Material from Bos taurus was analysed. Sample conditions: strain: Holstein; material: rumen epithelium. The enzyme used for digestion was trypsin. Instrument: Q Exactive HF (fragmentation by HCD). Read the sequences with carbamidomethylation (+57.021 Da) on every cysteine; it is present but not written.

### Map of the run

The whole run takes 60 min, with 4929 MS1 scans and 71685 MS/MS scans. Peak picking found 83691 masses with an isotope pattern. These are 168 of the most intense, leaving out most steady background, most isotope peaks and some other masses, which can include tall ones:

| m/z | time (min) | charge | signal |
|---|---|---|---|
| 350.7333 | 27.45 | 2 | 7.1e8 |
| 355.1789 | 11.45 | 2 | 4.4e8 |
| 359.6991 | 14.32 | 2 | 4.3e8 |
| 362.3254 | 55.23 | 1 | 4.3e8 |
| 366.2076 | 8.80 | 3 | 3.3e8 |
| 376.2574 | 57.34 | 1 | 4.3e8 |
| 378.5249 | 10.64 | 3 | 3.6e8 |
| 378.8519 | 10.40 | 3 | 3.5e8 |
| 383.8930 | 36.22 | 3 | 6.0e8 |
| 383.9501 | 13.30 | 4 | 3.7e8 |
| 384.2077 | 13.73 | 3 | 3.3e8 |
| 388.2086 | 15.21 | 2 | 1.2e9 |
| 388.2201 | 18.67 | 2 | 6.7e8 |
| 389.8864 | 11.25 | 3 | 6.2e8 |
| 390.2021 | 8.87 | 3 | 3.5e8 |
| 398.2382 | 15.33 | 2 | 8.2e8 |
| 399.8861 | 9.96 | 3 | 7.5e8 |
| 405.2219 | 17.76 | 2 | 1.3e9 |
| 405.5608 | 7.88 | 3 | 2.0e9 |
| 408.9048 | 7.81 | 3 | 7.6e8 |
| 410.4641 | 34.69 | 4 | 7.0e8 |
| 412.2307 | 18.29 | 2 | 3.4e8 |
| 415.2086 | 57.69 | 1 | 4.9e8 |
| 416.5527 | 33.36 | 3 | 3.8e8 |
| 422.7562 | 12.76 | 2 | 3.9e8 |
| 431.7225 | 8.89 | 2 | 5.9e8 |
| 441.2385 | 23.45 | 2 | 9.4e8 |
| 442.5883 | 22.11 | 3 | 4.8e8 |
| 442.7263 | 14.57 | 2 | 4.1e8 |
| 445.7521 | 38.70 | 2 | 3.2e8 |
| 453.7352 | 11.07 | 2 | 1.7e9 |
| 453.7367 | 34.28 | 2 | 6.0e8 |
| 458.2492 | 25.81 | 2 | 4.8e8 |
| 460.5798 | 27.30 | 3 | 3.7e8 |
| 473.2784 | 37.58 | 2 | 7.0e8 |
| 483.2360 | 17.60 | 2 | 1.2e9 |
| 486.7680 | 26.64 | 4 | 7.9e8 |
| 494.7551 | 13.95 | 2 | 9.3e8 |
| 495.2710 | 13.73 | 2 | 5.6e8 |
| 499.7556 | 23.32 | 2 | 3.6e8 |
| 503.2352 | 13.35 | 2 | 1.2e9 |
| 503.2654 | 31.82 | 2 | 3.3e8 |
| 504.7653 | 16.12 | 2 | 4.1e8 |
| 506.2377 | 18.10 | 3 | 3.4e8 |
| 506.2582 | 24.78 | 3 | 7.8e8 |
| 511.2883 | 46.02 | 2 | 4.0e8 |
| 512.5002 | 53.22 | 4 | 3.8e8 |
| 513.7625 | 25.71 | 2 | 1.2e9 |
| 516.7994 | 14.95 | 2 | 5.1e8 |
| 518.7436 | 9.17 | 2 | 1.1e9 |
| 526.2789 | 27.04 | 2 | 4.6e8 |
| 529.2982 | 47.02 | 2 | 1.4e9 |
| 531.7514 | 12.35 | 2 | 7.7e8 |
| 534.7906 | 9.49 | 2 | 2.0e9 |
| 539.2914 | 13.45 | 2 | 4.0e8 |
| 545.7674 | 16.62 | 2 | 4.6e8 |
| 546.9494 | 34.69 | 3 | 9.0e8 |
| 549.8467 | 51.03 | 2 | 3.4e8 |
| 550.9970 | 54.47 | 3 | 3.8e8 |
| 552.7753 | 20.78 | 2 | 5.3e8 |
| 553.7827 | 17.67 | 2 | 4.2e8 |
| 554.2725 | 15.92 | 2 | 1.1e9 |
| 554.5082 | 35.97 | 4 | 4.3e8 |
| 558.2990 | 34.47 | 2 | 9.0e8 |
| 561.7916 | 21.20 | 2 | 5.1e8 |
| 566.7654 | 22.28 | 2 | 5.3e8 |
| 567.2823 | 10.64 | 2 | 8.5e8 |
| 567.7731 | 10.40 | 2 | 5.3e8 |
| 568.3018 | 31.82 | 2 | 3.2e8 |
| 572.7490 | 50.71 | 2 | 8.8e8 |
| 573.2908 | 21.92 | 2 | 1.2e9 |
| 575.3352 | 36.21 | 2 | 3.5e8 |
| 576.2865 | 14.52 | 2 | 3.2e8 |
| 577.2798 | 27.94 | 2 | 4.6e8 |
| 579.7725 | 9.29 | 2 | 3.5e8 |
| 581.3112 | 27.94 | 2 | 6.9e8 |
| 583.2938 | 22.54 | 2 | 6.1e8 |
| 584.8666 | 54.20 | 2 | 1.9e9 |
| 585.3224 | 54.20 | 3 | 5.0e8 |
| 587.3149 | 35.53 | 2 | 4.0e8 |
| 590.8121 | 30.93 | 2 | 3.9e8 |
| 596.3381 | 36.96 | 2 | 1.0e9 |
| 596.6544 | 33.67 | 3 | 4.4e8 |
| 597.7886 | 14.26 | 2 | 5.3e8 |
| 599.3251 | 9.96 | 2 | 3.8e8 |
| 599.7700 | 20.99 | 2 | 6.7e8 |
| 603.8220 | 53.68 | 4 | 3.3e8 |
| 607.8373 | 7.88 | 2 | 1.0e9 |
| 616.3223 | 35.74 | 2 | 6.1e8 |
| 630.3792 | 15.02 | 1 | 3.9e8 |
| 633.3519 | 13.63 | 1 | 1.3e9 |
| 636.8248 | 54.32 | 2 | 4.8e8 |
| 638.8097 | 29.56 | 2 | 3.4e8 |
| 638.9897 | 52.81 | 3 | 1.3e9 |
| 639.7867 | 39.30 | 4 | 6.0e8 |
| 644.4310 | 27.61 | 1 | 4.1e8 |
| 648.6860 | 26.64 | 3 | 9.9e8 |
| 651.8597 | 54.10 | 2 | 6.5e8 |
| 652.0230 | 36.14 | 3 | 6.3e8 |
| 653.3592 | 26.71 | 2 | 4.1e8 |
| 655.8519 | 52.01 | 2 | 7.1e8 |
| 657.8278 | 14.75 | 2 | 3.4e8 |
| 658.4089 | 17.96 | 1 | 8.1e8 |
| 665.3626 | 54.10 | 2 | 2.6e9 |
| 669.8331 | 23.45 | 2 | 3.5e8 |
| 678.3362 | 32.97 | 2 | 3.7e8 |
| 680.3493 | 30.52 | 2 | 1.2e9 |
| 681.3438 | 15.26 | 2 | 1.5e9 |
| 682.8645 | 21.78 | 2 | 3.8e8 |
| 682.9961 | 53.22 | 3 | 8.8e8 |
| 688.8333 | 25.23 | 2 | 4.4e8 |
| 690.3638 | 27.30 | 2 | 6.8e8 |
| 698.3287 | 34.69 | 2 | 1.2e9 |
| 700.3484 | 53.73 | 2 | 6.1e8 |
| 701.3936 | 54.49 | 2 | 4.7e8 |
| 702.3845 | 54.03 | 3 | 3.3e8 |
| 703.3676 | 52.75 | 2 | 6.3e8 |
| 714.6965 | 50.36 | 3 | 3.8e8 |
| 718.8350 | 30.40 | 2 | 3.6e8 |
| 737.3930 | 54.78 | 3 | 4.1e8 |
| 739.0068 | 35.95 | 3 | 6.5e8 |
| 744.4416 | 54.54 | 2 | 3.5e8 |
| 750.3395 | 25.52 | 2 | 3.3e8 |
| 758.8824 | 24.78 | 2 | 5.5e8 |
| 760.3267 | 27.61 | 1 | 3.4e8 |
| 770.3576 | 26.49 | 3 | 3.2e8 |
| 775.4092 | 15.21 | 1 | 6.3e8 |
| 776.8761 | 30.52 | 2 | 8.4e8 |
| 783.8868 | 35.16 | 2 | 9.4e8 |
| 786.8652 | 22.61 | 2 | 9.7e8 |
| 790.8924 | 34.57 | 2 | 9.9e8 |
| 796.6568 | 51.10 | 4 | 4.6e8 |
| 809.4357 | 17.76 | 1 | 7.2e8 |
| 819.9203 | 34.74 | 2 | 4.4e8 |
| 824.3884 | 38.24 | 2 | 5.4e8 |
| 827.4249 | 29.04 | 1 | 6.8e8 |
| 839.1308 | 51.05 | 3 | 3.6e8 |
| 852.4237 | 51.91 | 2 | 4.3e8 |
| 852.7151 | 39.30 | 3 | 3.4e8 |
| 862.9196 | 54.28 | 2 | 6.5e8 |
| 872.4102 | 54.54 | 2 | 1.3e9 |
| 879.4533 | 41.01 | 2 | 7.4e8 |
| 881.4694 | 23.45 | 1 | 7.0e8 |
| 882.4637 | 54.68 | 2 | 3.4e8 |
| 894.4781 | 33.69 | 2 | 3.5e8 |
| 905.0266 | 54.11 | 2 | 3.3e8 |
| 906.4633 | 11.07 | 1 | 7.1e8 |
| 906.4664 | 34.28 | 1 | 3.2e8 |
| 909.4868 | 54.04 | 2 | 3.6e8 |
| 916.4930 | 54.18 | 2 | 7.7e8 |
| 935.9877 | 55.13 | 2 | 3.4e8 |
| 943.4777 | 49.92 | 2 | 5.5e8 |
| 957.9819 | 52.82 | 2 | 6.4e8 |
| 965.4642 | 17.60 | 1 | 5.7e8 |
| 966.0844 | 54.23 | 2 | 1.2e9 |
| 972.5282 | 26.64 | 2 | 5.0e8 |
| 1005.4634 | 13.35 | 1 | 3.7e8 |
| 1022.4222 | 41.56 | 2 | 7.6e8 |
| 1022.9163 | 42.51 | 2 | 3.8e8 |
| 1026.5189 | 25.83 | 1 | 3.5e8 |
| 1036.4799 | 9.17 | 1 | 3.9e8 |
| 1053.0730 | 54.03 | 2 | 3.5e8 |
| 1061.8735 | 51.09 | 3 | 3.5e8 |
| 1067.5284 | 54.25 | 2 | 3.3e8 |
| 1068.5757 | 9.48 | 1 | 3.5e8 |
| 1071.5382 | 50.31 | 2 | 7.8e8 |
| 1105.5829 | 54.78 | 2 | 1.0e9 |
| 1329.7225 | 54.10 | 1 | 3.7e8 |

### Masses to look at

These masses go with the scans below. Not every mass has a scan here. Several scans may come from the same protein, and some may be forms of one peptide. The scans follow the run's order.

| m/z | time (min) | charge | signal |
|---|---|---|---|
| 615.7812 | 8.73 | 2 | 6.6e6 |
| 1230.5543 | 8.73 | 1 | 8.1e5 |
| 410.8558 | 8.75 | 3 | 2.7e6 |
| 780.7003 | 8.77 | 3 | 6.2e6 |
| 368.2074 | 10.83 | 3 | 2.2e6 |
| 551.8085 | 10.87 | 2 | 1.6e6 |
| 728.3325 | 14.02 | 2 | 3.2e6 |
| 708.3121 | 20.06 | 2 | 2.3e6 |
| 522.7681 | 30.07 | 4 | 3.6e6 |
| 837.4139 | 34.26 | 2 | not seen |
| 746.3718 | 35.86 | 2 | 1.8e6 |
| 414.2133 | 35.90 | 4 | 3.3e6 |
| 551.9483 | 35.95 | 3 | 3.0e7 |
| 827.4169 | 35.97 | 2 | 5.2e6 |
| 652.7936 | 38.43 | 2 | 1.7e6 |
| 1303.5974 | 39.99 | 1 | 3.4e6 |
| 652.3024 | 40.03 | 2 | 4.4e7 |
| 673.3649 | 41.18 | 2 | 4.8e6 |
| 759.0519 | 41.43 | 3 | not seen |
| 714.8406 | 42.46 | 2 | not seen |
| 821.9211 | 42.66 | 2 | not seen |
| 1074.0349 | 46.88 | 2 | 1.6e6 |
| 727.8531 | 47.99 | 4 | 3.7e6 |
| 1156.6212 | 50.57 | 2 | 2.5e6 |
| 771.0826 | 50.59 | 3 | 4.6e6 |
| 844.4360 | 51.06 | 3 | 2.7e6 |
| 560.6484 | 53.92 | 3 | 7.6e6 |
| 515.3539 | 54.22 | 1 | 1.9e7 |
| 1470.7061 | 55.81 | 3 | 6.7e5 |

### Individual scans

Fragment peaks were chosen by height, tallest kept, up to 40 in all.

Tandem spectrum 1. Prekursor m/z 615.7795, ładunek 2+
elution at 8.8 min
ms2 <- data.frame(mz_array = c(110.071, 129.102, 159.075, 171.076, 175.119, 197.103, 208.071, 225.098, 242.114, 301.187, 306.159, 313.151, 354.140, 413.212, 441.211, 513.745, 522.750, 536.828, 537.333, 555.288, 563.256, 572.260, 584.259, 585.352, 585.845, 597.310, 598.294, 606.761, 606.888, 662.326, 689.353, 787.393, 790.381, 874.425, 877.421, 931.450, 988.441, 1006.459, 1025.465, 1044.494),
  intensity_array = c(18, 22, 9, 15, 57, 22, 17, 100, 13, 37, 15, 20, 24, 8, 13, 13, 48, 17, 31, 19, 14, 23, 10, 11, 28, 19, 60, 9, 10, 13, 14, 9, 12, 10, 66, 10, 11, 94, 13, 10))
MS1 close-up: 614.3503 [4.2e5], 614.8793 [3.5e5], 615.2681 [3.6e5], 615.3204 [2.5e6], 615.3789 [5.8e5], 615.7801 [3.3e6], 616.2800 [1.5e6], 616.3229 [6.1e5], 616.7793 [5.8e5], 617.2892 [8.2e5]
Peptide: SHESQVQEMR - almost certain, 99%
From: Myosin-11 (MYH11, A0A3Q1LWN6)
Interpreted peaks: 175.119 (y(1)), 306.159 (y(2)), 563.256 (y(4)), 662.326 (y(5)), 790.381 (y(6)), 877.421 (y(7)), 1006.459 (y(8)), 572.260 (y(9)^2), 225.098 (b(2)), 354.140 (b(3)), 988.441 (y(8)-18), 197.103 (a(2)), 110.071 (imm(H))

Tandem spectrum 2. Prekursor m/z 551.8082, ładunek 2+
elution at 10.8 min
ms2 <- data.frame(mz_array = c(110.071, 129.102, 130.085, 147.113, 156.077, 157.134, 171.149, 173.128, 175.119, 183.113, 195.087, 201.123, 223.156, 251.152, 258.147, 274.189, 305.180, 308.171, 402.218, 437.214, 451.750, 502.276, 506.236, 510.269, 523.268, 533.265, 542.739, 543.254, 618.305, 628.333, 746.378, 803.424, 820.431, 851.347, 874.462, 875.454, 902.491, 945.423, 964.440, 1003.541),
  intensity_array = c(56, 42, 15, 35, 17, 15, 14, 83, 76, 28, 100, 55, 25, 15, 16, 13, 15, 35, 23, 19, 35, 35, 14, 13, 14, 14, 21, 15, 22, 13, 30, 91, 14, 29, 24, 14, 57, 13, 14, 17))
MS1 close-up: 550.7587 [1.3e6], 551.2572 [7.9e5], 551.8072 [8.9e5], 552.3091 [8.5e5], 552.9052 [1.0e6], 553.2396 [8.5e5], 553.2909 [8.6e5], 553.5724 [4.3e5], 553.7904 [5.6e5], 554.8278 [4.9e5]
Peptide: VTVGKDDIQK - almost certain, 99%
From: Myosin-11 (MYH11, A0A3Q1LWN6)
Interpreted peaks: 147.113 (y(1)), 618.305 (y(5)), 803.424 (y(7)), 402.218 (y(7)^2), 902.491 (y(8)), 451.750 (y(8)^2), 1003.541 (y(9)), 502.276 (y(9)^2), 201.123 (b(2)), 129.102 (y(1)-18), 130.085 (y(1)-17), 258.147 (y(2)-17), 183.113 (b(2)-18), 173.128 (a(2))

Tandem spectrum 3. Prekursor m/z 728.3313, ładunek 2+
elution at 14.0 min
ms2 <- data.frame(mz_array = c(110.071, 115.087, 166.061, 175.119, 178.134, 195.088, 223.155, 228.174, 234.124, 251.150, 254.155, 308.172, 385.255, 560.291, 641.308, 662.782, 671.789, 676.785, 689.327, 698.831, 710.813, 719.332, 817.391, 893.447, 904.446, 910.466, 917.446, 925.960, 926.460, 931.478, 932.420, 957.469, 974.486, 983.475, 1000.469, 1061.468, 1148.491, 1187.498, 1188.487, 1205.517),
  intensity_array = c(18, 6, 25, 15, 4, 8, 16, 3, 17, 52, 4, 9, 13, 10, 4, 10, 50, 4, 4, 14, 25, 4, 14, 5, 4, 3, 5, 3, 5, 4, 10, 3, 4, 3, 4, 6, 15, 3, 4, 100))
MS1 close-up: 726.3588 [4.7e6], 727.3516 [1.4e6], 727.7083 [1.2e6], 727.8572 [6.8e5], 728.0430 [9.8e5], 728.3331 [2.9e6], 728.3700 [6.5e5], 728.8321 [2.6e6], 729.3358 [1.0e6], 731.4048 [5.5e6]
Peptide: LHGSEDQEAWQR - almost certain, 99%
From: Cytosol aminopeptidase (LAP3, P00727)
Interpreted peaks: 175.119 (y(1)), 560.291 (y(4)), 689.327 (y(5)), 817.391 (y(6)), 932.420 (y(7)), 1061.468 (y(8)), 1148.491 (y(9)), 1205.517 (y(10)), 671.789 (y(11)^2), 251.150 (b(2)), 308.172 (b(3)), 1187.498 (y(10)-18), 1188.487 (y(10)-17), 662.782 (y(11)-18^2), 223.155 (a(2)), 719.332 (prec-18^2), 195.088 (HG internal), 110.071 (imm(H))

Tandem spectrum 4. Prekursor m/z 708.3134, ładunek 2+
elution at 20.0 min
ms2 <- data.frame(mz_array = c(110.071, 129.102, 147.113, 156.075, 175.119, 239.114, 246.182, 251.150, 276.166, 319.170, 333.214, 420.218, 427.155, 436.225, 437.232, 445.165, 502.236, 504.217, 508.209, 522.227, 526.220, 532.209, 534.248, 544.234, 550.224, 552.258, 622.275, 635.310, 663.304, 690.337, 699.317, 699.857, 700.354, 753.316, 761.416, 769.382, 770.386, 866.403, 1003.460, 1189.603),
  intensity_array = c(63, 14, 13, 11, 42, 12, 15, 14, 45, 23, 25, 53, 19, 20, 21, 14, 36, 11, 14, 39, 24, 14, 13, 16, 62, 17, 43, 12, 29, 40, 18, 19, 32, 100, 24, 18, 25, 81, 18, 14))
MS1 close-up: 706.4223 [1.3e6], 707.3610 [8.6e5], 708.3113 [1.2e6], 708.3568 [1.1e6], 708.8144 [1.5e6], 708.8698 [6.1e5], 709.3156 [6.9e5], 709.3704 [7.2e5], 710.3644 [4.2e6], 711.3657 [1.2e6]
Peptide: (-17.03)-QAETHLMSDGTSR - almost certain, 99%
From: Alcohol dehydrogenase 6 (class V) (ADH6, A0ABI0P400)
Interpreted peaks: 175.119 (y(1)), 420.218 (y(4)), 622.275 (y(6)), 753.316 (y(7)), 866.403 (y(8)), 1003.460 (y(9)), 502.236 (y(9)^2), 550.224 (b(5)), 663.304 (b(6)), 532.209 (b(5)-18), 522.227 (a(5)), 635.310 (a(6)), 239.114 (TH internal), 251.150 (HL internal), 110.071 (imm(H))

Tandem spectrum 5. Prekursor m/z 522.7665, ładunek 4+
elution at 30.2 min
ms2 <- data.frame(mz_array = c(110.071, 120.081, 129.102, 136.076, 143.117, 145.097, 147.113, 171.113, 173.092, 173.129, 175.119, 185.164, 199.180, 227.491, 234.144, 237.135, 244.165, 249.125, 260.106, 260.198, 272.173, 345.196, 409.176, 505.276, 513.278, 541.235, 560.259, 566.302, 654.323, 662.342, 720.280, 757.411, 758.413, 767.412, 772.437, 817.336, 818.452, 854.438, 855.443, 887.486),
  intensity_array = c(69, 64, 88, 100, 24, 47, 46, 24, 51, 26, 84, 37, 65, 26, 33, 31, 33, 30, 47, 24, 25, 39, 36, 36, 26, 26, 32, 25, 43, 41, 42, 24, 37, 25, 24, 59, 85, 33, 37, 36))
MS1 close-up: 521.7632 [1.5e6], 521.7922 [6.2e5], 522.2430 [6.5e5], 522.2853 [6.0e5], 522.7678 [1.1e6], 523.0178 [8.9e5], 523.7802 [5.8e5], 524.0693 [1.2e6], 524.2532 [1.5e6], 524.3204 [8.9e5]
Peptide: TANKDHLVTAYNHLFESK - about even, 60%; or YEKEVHHDIREDVPPPK - less likely, 5%; or other - less likely, 35%
From: Peptidyl-prolyl cis-trans isomerase FKBP3 (FKBP3, P26884), if the peptide is right
Interpreted peaks, assuming the first: 147.113 (y(1)), 234.144 (y(2)), 173.092 (b(2)), 129.102 (y(1)-18), 854.438 (b(15)-18^2), 145.097 (a(2)), 110.071 (imm(H)), 120.081 (imm(F)), 136.076 (imm(Y))

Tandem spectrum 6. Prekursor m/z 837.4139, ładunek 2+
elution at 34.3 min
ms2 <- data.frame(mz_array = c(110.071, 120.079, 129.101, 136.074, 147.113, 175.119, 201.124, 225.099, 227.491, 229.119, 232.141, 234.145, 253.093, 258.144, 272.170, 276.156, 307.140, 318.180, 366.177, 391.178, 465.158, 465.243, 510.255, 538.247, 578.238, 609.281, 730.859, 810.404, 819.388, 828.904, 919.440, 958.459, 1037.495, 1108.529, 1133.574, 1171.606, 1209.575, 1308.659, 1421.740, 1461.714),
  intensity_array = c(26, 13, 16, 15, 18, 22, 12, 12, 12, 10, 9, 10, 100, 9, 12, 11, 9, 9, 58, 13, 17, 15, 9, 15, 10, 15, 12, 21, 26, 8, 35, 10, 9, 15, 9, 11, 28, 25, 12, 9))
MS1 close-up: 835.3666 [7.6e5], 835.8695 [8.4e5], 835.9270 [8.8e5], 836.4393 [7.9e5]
Peptide: DHLVTAYNHLFESK - almost certain, 99%
From: Peptidyl-prolyl cis-trans isomerase FKBP3 (FKBP3, P26884)
Interpreted peaks: 147.113 (y(1)), 234.145 (y(2)), 510.255 (y(4)), 1037.495 (y(8)), 1108.529 (y(9)), 1209.575 (y(10)), 1308.659 (y(11)), 1421.740 (y(12)), 253.093 (b(2)), 366.177 (b(3)), 465.243 (b(4)), 129.101 (y(1)-18), 225.099 (a(2)), 828.904 (prec-17^2), 201.124 (VT internal), 110.071 (imm(H)), 120.079 (imm(F)), 136.074 (imm(Y))

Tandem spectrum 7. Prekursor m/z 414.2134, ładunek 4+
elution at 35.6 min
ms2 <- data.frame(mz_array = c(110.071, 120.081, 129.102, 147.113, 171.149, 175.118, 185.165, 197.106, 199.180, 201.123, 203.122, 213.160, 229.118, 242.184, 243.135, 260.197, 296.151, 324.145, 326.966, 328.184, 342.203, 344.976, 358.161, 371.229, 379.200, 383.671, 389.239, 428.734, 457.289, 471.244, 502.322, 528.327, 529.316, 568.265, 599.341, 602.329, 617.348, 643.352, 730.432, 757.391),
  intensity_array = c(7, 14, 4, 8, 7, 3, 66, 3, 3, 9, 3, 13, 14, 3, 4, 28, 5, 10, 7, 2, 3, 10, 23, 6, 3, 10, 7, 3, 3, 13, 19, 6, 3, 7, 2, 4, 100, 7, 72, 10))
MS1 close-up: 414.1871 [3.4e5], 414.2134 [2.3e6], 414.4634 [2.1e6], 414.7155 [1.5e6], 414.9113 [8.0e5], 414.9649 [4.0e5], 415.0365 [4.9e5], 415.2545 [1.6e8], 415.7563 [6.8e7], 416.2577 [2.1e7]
Peptide: HWPFMVVNDAGRPK - almost certain, 99%
From: Heat shock cognate 71 kDa protein (HSPA8, P19120)
Interpreted peaks: 147.113 (y(1)), 457.289 (y(4)), 528.327 (y(5)), 643.352 (y(6)), 757.391 (y(7)), 379.200 (y(7)^2), 428.734 (y(8)^2), 324.145 (b(2)), 568.265 (b(4)), 129.102 (y(1)-18), 296.151 (a(2)), 110.071 (imm(H)), 120.081 (imm(F))

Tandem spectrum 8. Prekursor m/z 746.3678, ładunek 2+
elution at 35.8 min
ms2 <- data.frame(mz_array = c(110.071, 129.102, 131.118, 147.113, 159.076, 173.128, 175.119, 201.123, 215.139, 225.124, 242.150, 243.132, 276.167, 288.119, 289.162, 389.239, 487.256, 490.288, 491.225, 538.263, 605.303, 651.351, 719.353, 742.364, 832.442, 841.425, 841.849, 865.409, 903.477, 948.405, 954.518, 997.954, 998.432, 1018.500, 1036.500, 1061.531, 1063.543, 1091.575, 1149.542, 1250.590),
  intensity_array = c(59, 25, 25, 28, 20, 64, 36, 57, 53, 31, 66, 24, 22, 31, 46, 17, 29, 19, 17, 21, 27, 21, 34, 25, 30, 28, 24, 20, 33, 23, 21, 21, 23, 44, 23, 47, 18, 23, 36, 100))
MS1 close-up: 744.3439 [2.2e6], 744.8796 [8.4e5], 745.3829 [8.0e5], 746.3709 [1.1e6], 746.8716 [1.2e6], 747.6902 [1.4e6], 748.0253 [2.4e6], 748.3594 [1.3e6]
Peptide: IQTMDALNDTLEK - almost certain, 99%
From: Death-associated protein-like 1 (DAPL1, A2VEA7)
Interpreted peaks: 147.113 (y(1)), 389.239 (y(3)), 490.288 (y(4)), 605.303 (y(5)), 719.353 (y(6)), 832.442 (y(7)), 903.477 (y(8)), 1018.500 (y(9)), 1149.542 (y(10)), 1250.590 (y(11)), 242.150 (b(2)), 129.102 (y(1)-18), 225.124 (b(2)-17)

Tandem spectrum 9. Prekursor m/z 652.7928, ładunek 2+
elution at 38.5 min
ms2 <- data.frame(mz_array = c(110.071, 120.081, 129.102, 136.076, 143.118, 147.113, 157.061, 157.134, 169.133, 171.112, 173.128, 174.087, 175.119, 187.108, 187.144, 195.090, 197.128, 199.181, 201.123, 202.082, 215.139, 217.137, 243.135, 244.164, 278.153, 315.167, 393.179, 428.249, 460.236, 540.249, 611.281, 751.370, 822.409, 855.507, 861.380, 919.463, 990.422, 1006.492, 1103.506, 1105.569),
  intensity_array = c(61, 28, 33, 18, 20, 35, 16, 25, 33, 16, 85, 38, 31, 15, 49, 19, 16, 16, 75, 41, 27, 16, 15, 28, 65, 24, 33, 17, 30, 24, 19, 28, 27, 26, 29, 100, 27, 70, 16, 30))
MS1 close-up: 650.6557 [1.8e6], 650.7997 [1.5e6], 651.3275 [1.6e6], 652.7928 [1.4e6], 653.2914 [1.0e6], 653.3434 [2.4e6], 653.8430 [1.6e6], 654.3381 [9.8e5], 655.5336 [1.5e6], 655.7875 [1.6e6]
Peptide: NSLESYAFN(+0.98)MK - almost certain, 99%
From: Heat shock cognate 71 kDa protein (HSPA8, P19120)
Interpreted peaks: 147.113 (y(1)), 278.153 (y(2)), 393.179 (y(3)), 540.249 (y(4)), 611.281 (y(5)), 861.380 (y(7)), 990.422 (y(8)), 1103.506 (y(9)), 202.082 (b(2)), 315.167 (b(3)), 129.102 (y(1)-18), 174.087 (a(2)), 120.081 (imm(F)), 136.076 (imm(Y))

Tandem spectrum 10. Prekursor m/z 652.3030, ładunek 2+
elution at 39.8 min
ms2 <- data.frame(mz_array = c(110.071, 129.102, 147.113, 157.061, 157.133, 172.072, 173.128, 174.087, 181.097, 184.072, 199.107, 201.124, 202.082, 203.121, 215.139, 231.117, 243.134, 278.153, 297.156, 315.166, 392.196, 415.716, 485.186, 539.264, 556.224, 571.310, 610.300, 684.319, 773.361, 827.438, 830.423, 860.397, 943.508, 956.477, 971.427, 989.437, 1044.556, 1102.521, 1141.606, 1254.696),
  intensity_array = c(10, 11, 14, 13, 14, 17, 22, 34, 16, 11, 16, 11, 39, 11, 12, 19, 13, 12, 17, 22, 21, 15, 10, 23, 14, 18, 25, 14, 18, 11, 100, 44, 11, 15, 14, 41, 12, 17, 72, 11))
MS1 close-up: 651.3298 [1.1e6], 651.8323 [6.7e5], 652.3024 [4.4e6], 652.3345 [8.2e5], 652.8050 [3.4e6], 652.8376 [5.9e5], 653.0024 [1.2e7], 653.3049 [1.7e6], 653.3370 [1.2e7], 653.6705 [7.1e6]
Compared with scan 9, this peptide measures about 0.98 Da lighter. Recurring here: scan 9's b(2), b(3), y(1) and y(2). Moved by the same mass: scan 9's y(3) to 392.196, y(4) to 539.264, y(5) to 610.300, y(7) to 860.397, y(8) to 989.437.
Peptide: NSLESYAFNMK - almost certain, 99%
From: Heat shock cognate 71 kDa protein (HSPA8, P19120)
Interpreted peaks: 147.113 (y(1)), 278.153 (y(2)), 392.196 (y(3)), 539.264 (y(4)), 610.300 (y(5)), 773.361 (y(6)), 860.397 (y(7)), 989.437 (y(8)), 1102.521 (y(9)), 202.082 (b(2)), 315.166 (b(3)), 129.102 (y(1)-18), 971.427 (y(8)-18), 184.072 (b(2)-18), 297.156 (b(3)-18), 174.087 (a(2)), 173.128 (SL-28 internal), 201.124 (SL internal), 215.139 (LE-28 internal), 243.134 (LE internal)
Likely interfering peptide: NGDSVMVLPTIPEEEAKK, charge 3, m/z 653.00; its peaks: 172.072 (b(2)), 830.423 (y(7)), 943.508 (y(8)), 1044.556 (y(9)), 1141.606 (y(10)), 1254.696 (y(11))

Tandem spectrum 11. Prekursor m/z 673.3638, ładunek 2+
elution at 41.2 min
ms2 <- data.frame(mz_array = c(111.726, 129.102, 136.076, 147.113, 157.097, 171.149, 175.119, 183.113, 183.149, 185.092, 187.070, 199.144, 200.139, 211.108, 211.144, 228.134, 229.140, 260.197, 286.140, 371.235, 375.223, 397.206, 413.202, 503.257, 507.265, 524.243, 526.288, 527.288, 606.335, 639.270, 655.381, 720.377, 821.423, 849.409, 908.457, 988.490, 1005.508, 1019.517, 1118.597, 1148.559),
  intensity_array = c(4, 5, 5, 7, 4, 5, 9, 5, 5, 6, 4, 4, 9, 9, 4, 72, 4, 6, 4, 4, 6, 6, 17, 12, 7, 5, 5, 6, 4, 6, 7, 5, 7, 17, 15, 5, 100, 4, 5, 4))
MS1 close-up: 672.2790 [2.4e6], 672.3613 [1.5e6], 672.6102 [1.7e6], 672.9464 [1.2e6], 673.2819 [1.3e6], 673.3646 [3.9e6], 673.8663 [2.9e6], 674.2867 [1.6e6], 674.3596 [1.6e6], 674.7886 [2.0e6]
Peptide: LNIPSTNVFANR - almost certain, 99%
From: Phosphoserine phosphatase (PSPH, Q2KHU0)
Interpreted peaks: 175.119 (y(1)), 507.265 (y(4)), 606.335 (y(5)), 720.377 (y(6)), 821.423 (y(7)), 908.457 (y(8)), 1005.508 (y(9)), 503.257 (y(9)^2), 1118.597 (y(10)), 228.134 (b(2)), 988.490 (y(9)-17), 211.108 (b(2)-17), 200.139 (a(2)), 157.097 (PS-28 internal), 183.149 (IP-28 internal), 185.092 (PS internal), 211.144 (IP internal), 286.140 (PST internal), 229.140 (b(2) isotope)

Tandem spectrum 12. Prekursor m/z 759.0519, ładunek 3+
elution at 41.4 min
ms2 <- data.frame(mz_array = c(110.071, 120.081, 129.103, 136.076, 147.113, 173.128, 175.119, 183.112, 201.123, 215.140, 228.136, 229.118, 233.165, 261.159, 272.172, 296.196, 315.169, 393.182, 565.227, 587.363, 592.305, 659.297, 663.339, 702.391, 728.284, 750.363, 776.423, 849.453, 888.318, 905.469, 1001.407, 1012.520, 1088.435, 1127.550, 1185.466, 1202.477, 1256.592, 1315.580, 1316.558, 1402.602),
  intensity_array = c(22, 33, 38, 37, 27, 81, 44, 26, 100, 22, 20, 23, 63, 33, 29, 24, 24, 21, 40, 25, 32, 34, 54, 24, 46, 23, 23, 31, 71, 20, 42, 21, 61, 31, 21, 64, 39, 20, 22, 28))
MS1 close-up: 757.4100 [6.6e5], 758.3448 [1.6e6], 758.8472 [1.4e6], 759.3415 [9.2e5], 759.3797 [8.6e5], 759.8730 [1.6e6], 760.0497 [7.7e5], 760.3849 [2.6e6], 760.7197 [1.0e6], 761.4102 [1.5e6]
Peptide: KQADLEKDELAEELASSVSGR - highly likely, 90%
From: Myosin-11 (MYH11, A0A3Q1LWN6)
Interpreted peaks: 175.119 (y(1)), 592.305 (y(6)), 663.339 (y(7)), 776.423 (y(8)), 905.469 (y(9)), 750.363 (b(13)^2), 120.081 (b(2)-18^2)

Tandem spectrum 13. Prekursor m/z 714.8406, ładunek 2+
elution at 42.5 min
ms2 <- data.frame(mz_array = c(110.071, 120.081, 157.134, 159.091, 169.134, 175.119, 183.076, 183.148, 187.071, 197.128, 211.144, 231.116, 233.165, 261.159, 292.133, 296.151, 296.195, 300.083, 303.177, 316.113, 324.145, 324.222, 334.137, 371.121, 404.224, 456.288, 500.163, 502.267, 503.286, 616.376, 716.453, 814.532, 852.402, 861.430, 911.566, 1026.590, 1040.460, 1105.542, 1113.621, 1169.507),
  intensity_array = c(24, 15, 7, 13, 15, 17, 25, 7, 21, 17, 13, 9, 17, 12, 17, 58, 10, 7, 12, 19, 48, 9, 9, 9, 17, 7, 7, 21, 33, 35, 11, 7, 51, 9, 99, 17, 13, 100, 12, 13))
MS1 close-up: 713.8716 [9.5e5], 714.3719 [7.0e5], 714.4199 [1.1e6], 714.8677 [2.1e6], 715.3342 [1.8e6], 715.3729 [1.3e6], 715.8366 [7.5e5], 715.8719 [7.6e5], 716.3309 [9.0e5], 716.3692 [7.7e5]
Peptide: HWPFMVVNDAGR - about even, 55%; or other - about even, 45%
From: Heat shock cognate 71 kDa protein (HSPA8, P19120), if the peptide is right
Interpreted peaks: 175.119 (y(1)), 303.177 (y(3)), 861.430 (y(8)), 1105.542 (y(10)), 324.145 (b(2)), 296.151 (a(2)), 110.071 (imm(H)), 120.081 (imm(F)), 159.091 (imm(W))

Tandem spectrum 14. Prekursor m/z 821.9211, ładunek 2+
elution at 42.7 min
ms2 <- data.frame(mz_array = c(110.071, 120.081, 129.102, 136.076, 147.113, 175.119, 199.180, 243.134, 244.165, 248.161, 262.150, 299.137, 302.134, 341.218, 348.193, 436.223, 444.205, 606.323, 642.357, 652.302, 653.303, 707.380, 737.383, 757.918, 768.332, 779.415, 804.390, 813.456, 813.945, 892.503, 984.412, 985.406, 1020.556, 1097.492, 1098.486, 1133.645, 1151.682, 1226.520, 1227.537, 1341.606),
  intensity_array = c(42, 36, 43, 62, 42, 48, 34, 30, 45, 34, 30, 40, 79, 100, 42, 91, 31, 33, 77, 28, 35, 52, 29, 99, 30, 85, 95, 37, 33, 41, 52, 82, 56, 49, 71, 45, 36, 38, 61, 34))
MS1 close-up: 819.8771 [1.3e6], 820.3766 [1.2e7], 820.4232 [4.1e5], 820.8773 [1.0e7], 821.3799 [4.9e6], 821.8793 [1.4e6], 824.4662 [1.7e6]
Peptide: PGGSFSIEEVEVAPPK - about even, 50%; or TLQTVECQHKRSR - less likely, 5%; or other - about even, 45%
From: Alcohol dehydrogenase 6 (class V) (ADH6, A0ABI0P400), if the peptide is right
Interpreted peaks, assuming the first: 147.113 (y(1)), 244.165 (y(2)), 341.218 (y(3)), 299.137 (b(4)), 129.102 (y(1)-18), 707.380 (y(13)-18^2), 120.081 (imm(F))

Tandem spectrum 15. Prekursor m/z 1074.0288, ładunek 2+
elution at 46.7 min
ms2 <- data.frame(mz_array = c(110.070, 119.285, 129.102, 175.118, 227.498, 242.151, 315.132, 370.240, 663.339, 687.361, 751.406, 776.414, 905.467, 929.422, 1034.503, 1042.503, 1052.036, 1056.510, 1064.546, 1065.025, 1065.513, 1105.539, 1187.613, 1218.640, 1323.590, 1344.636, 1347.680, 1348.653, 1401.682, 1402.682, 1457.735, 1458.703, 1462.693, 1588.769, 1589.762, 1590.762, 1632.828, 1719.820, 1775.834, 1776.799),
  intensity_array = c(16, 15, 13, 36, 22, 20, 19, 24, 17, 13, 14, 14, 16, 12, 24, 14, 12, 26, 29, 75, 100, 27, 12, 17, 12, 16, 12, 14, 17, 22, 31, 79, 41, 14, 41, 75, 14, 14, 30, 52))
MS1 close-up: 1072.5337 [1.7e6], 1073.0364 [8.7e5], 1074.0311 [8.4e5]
Against scan 12, the neutral mass is about 128.09 Da lighter. Shared peaks include scan 12's y(1), y(7), y(8) and y(9).
Peptide: QADLEKDELAEELASSVSGR - almost certain, 99%
From: Myosin-11 (MYH11, A0A3Q1LWN6)
Interpreted peaks: 175.118 (y(1)), 663.339 (y(7)), 776.414 (y(8)), 905.467 (y(9)), 1034.503 (y(10)), 1105.539 (y(11)), 1218.640 (y(12)), 1347.680 (y(13)), 1462.693 (y(14)), 1719.820 (y(16)), 315.132 (b(3)), 929.422 (b(8)), 1042.503 (b(9)), 1065.025 (prec-18^2), 1065.513 (prec-17^2)

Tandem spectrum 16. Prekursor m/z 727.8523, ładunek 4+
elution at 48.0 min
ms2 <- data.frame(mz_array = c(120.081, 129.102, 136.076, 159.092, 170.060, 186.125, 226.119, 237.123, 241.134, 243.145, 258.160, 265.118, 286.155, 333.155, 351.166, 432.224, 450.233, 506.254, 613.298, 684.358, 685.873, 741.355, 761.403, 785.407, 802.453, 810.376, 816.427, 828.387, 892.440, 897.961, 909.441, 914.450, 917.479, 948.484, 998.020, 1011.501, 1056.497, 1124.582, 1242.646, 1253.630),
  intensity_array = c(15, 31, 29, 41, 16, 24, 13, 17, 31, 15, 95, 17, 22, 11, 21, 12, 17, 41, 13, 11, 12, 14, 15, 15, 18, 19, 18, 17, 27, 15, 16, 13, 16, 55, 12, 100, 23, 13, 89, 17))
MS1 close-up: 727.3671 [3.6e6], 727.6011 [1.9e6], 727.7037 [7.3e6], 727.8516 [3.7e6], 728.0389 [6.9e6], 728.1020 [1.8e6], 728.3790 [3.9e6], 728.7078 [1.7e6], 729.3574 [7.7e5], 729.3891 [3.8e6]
Peptide: GKPVYHFGNTSTFSEYTVMDEISVAK selected as M+1 - about even, 55%; or other - about even, 45%
From: Alcohol dehydrogenase 6 (class V) (ADH6, A0ABI0P400), if the peptide is right
Interpreted peaks: 761.403 (y(7)), 892.440 (y(8)), 186.125 (b(2)), 129.102 (y(1)-18), 120.081 (imm(F)), 136.076 (imm(Y))

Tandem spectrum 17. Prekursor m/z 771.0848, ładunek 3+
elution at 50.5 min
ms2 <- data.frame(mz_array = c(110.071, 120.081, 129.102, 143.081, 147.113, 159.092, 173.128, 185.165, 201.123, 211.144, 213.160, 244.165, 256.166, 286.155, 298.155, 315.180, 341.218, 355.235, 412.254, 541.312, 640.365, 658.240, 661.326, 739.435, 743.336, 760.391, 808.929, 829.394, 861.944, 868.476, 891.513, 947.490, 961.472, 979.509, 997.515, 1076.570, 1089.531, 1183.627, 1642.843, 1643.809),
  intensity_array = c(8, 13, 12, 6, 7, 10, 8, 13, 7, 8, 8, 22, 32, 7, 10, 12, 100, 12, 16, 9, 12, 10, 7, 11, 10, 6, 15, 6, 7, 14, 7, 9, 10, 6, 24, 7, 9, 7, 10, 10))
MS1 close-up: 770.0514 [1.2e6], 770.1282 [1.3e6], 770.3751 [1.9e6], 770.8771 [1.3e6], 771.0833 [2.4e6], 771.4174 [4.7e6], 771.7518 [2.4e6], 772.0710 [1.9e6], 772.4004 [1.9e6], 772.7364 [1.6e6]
Peptide: AAIVWKPGGSFSIEEVEVAPPK - almost certain, 99%
From: Alcohol dehydrogenase 6 (class V) (ADH6, A0ABI0P400)
Interpreted peaks: 147.113 (y(1)), 244.165 (y(2)), 341.218 (y(3)), 412.254 (y(4)), 640.365 (y(6)), 739.435 (y(7)), 868.476 (y(8)), 997.515 (y(9)), 1642.843 (y(16)), 143.081 (b(2)), 256.166 (b(3)), 355.235 (b(4)), 541.312 (b(5)), 129.102 (y(1)-18), 979.509 (y(9)-18), 1076.570 (y(20)-17^2), 1183.627 (b(12)-18), 173.128 (SI-28 internal), 185.165 (IV-28 internal), 201.123 (SI internal), 213.160 (IV internal), 286.155 (VW internal), 315.180 (WK internal), 120.081 (imm(F)), 159.092 (imm(W))

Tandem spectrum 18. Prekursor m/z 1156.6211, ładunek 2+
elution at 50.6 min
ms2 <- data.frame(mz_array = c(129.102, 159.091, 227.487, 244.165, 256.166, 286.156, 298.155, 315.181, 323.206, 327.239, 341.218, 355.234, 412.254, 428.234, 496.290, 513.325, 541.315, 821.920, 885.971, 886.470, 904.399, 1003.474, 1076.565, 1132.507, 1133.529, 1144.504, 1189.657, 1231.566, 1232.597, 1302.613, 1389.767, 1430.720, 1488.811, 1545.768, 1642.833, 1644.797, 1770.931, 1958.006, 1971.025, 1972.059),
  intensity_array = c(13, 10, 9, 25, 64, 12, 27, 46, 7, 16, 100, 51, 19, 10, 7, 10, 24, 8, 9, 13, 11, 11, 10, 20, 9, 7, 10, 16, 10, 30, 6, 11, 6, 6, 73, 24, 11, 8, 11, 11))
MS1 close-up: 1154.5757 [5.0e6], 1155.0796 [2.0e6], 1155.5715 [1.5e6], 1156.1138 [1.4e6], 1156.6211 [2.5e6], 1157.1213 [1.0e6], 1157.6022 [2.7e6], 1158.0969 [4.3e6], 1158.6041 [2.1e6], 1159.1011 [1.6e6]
Peptide: AAIVWKPGGSFSIEEVEVAPPK selected as M+1 - highly likely, 90%
From: Alcohol dehydrogenase 6 (class V) (ADH6, A0ABI0P400)
Interpreted peaks: 244.165 (y(2)), 341.218 (y(3)), 412.254 (y(4)), 1545.768 (y(15)), 1642.833 (y(16)), 821.920 (y(16)^2), 1770.931 (y(17)), 885.971 (y(17)^2), 256.166 (b(3)), 355.234 (b(4)), 541.315 (b(5)), 1971.025 (b(19)), 129.102 (y(1)-18), 323.206 (y(3)-18), 1076.565 (y(20)-17^2), 327.239 (a(4)), 286.156 (VW internal), 315.181 (WK internal), 159.091 (imm(W)), 886.470 (y(17)^2 isotope)

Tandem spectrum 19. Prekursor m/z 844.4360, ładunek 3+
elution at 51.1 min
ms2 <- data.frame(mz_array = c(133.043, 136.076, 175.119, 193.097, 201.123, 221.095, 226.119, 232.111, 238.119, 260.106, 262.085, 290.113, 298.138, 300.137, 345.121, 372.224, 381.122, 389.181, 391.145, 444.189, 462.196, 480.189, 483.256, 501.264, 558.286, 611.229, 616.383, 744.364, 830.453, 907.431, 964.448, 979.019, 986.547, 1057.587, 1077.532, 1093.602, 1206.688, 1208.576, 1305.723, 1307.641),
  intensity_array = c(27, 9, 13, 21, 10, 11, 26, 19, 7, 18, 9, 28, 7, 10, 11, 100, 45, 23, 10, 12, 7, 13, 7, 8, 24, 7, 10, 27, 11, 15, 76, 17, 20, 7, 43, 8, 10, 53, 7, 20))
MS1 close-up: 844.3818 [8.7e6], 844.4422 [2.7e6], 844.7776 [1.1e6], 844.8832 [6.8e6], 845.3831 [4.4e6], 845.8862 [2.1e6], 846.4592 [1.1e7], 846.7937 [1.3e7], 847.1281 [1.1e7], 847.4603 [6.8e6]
Peptide: TCTVIPEAPQEVLLHPIVEETR - highly likely, 90%
From: V-set and immunoglobulin domain containing 10 like (VSIG10L, F1MKV3)
Interpreted peaks: 175.119 (y(1)), 1093.602 (y(9)), 1206.688 (y(10)), 830.453 (y(14)^2), 979.019 (y(17)^2), 262.085 (b(2)), 462.196 (b(4)), 345.121 (b(3)-18), 444.189 (b(4)-18), 1307.641 (b(12)-18), 298.138 (PEA internal), 133.043 (imm(C(cam)))

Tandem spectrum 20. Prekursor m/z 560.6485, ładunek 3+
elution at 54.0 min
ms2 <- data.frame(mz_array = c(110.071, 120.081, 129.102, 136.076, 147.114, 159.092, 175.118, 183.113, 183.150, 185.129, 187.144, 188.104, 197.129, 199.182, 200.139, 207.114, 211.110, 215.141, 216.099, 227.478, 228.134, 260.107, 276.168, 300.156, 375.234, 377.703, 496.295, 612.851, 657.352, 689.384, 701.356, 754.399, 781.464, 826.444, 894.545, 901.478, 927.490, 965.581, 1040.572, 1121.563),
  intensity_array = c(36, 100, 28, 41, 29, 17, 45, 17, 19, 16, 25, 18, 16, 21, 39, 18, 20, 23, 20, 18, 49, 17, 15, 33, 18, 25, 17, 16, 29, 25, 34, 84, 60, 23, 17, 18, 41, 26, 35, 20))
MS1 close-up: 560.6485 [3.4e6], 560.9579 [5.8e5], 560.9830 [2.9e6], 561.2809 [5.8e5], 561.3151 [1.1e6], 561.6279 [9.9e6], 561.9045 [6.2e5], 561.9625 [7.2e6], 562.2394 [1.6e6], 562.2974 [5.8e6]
Peptide: INLDALITHSLNLDK - almost certain, 99%
From: Alcohol dehydrogenase 6 (class V) (ADH6, A0ABI0P400)
Interpreted peaks: 147.114 (y(1)), 689.384 (y(6)), 826.444 (y(7)), 927.490 (y(8)), 1040.572 (y(9)), 612.851 (y(11)^2), 228.134 (b(2)), 129.102 (y(1)-18), 211.110 (b(2)-17), 200.139 (a(2)), 300.156 (LDA internal), 110.071 (imm(H))

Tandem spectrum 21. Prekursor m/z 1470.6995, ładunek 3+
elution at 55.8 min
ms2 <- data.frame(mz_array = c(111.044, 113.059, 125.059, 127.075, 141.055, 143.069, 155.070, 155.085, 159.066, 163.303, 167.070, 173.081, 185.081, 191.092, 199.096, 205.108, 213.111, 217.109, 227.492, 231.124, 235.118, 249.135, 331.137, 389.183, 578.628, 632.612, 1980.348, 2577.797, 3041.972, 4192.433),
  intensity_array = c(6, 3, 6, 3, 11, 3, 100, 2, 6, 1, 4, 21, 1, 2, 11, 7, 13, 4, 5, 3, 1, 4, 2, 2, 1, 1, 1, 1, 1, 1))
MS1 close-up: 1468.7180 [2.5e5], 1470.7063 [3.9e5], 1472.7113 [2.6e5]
Peptide: no peptide assigned

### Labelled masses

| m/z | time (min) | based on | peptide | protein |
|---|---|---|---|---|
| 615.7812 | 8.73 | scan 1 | SHESQVQEMR | MYH11 |
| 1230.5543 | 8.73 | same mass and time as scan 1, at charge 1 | SHESQVQEMR | MYH11 |
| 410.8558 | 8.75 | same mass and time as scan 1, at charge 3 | SHESQVQEMR | MYH11 |
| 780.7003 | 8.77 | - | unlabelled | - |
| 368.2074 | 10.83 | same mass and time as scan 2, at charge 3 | VTVGKDDIQK | MYH11 |
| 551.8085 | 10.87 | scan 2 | VTVGKDDIQK | MYH11 |
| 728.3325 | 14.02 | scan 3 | LHGSEDQEAWQR | LAP3 |
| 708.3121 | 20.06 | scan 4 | (-17.03)-QAETHLMSDGTSR | ADH6 |
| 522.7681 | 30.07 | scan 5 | TANKDHLVTAYNHLFESK (uncertain) | FKBP3, if the peptide is right |
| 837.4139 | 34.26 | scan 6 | DHLVTAYNHLFESK | FKBP3 |
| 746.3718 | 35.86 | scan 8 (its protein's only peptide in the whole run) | IQTMDALNDTLEK | DAPL1 (rests on one peptide) |
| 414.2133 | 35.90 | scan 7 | HWPFMVVNDAGRPK | HSPA8 |
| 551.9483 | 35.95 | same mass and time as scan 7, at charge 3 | HWPFMVVNDAGRPK | HSPA8 |
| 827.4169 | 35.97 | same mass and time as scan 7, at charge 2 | HWPFMVVNDAGRPK | HSPA8 |
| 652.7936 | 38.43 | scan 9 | NSLESYAFN(+0.98)MK | HSPA8 |
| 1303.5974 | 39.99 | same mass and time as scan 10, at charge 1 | NSLESYAFNMK | HSPA8 |
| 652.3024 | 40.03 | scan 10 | NSLESYAFNMK | HSPA8 |
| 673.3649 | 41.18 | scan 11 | LNIPSTNVFANR | PSPH |
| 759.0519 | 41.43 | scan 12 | KQADLEKDELAEELASSVSGR | MYH11 |
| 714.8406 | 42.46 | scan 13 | HWPFMVVNDAGR (uncertain) | HSPA8, if the peptide is right |
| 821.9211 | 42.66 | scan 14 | PGGSFSIEEVEVAPPK (uncertain) | ADH6, if the peptide is right |
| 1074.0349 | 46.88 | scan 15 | QADLEKDELAEELASSVSGR | MYH11 |
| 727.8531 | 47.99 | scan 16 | GKPVYHFGNTSTFSEYTVMDEISVAK selected as M+1 (uncertain) | ADH6, if the peptide is right |
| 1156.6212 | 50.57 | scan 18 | AAIVWKPGGSFSIEEVEVAPPK selected as M+1 | ADH6 |
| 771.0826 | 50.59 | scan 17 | AAIVWKPGGSFSIEEVEVAPPK | ADH6 |
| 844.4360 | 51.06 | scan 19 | TCTVIPEAPQEVLLHPIVEETR | VSIG10L |
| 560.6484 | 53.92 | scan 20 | INLDALITHSLNLDK | ADH6 |
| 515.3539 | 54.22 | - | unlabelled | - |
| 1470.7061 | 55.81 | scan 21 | unlabelled | - |

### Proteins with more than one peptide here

- Scans 1, 2, 12 and 15: 4 peptides of Myosin-11 (MYH11, A0A3Q1LWN6). These scans cover residues 69-78, 1196-1205 and 1711-1731 of its 1979 residues.
- Scans 4, 17, 18 and 20: 3 peptides of Alcohol dehydrogenase 6 (class V) (ADH6, A0ABI0P400). These scans cover residues 12-33, 119-131 and 341-355 of its 427 residues. Scans 14 and 16 may belong here too.
- Scans 7, 9 and 10: 2 peptides of Heat shock cognate 71 kDa protein (HSPA8, P19120). These scans cover residues 89-102 and 540-550 of its 650 residues. Scan 13 may belong here too.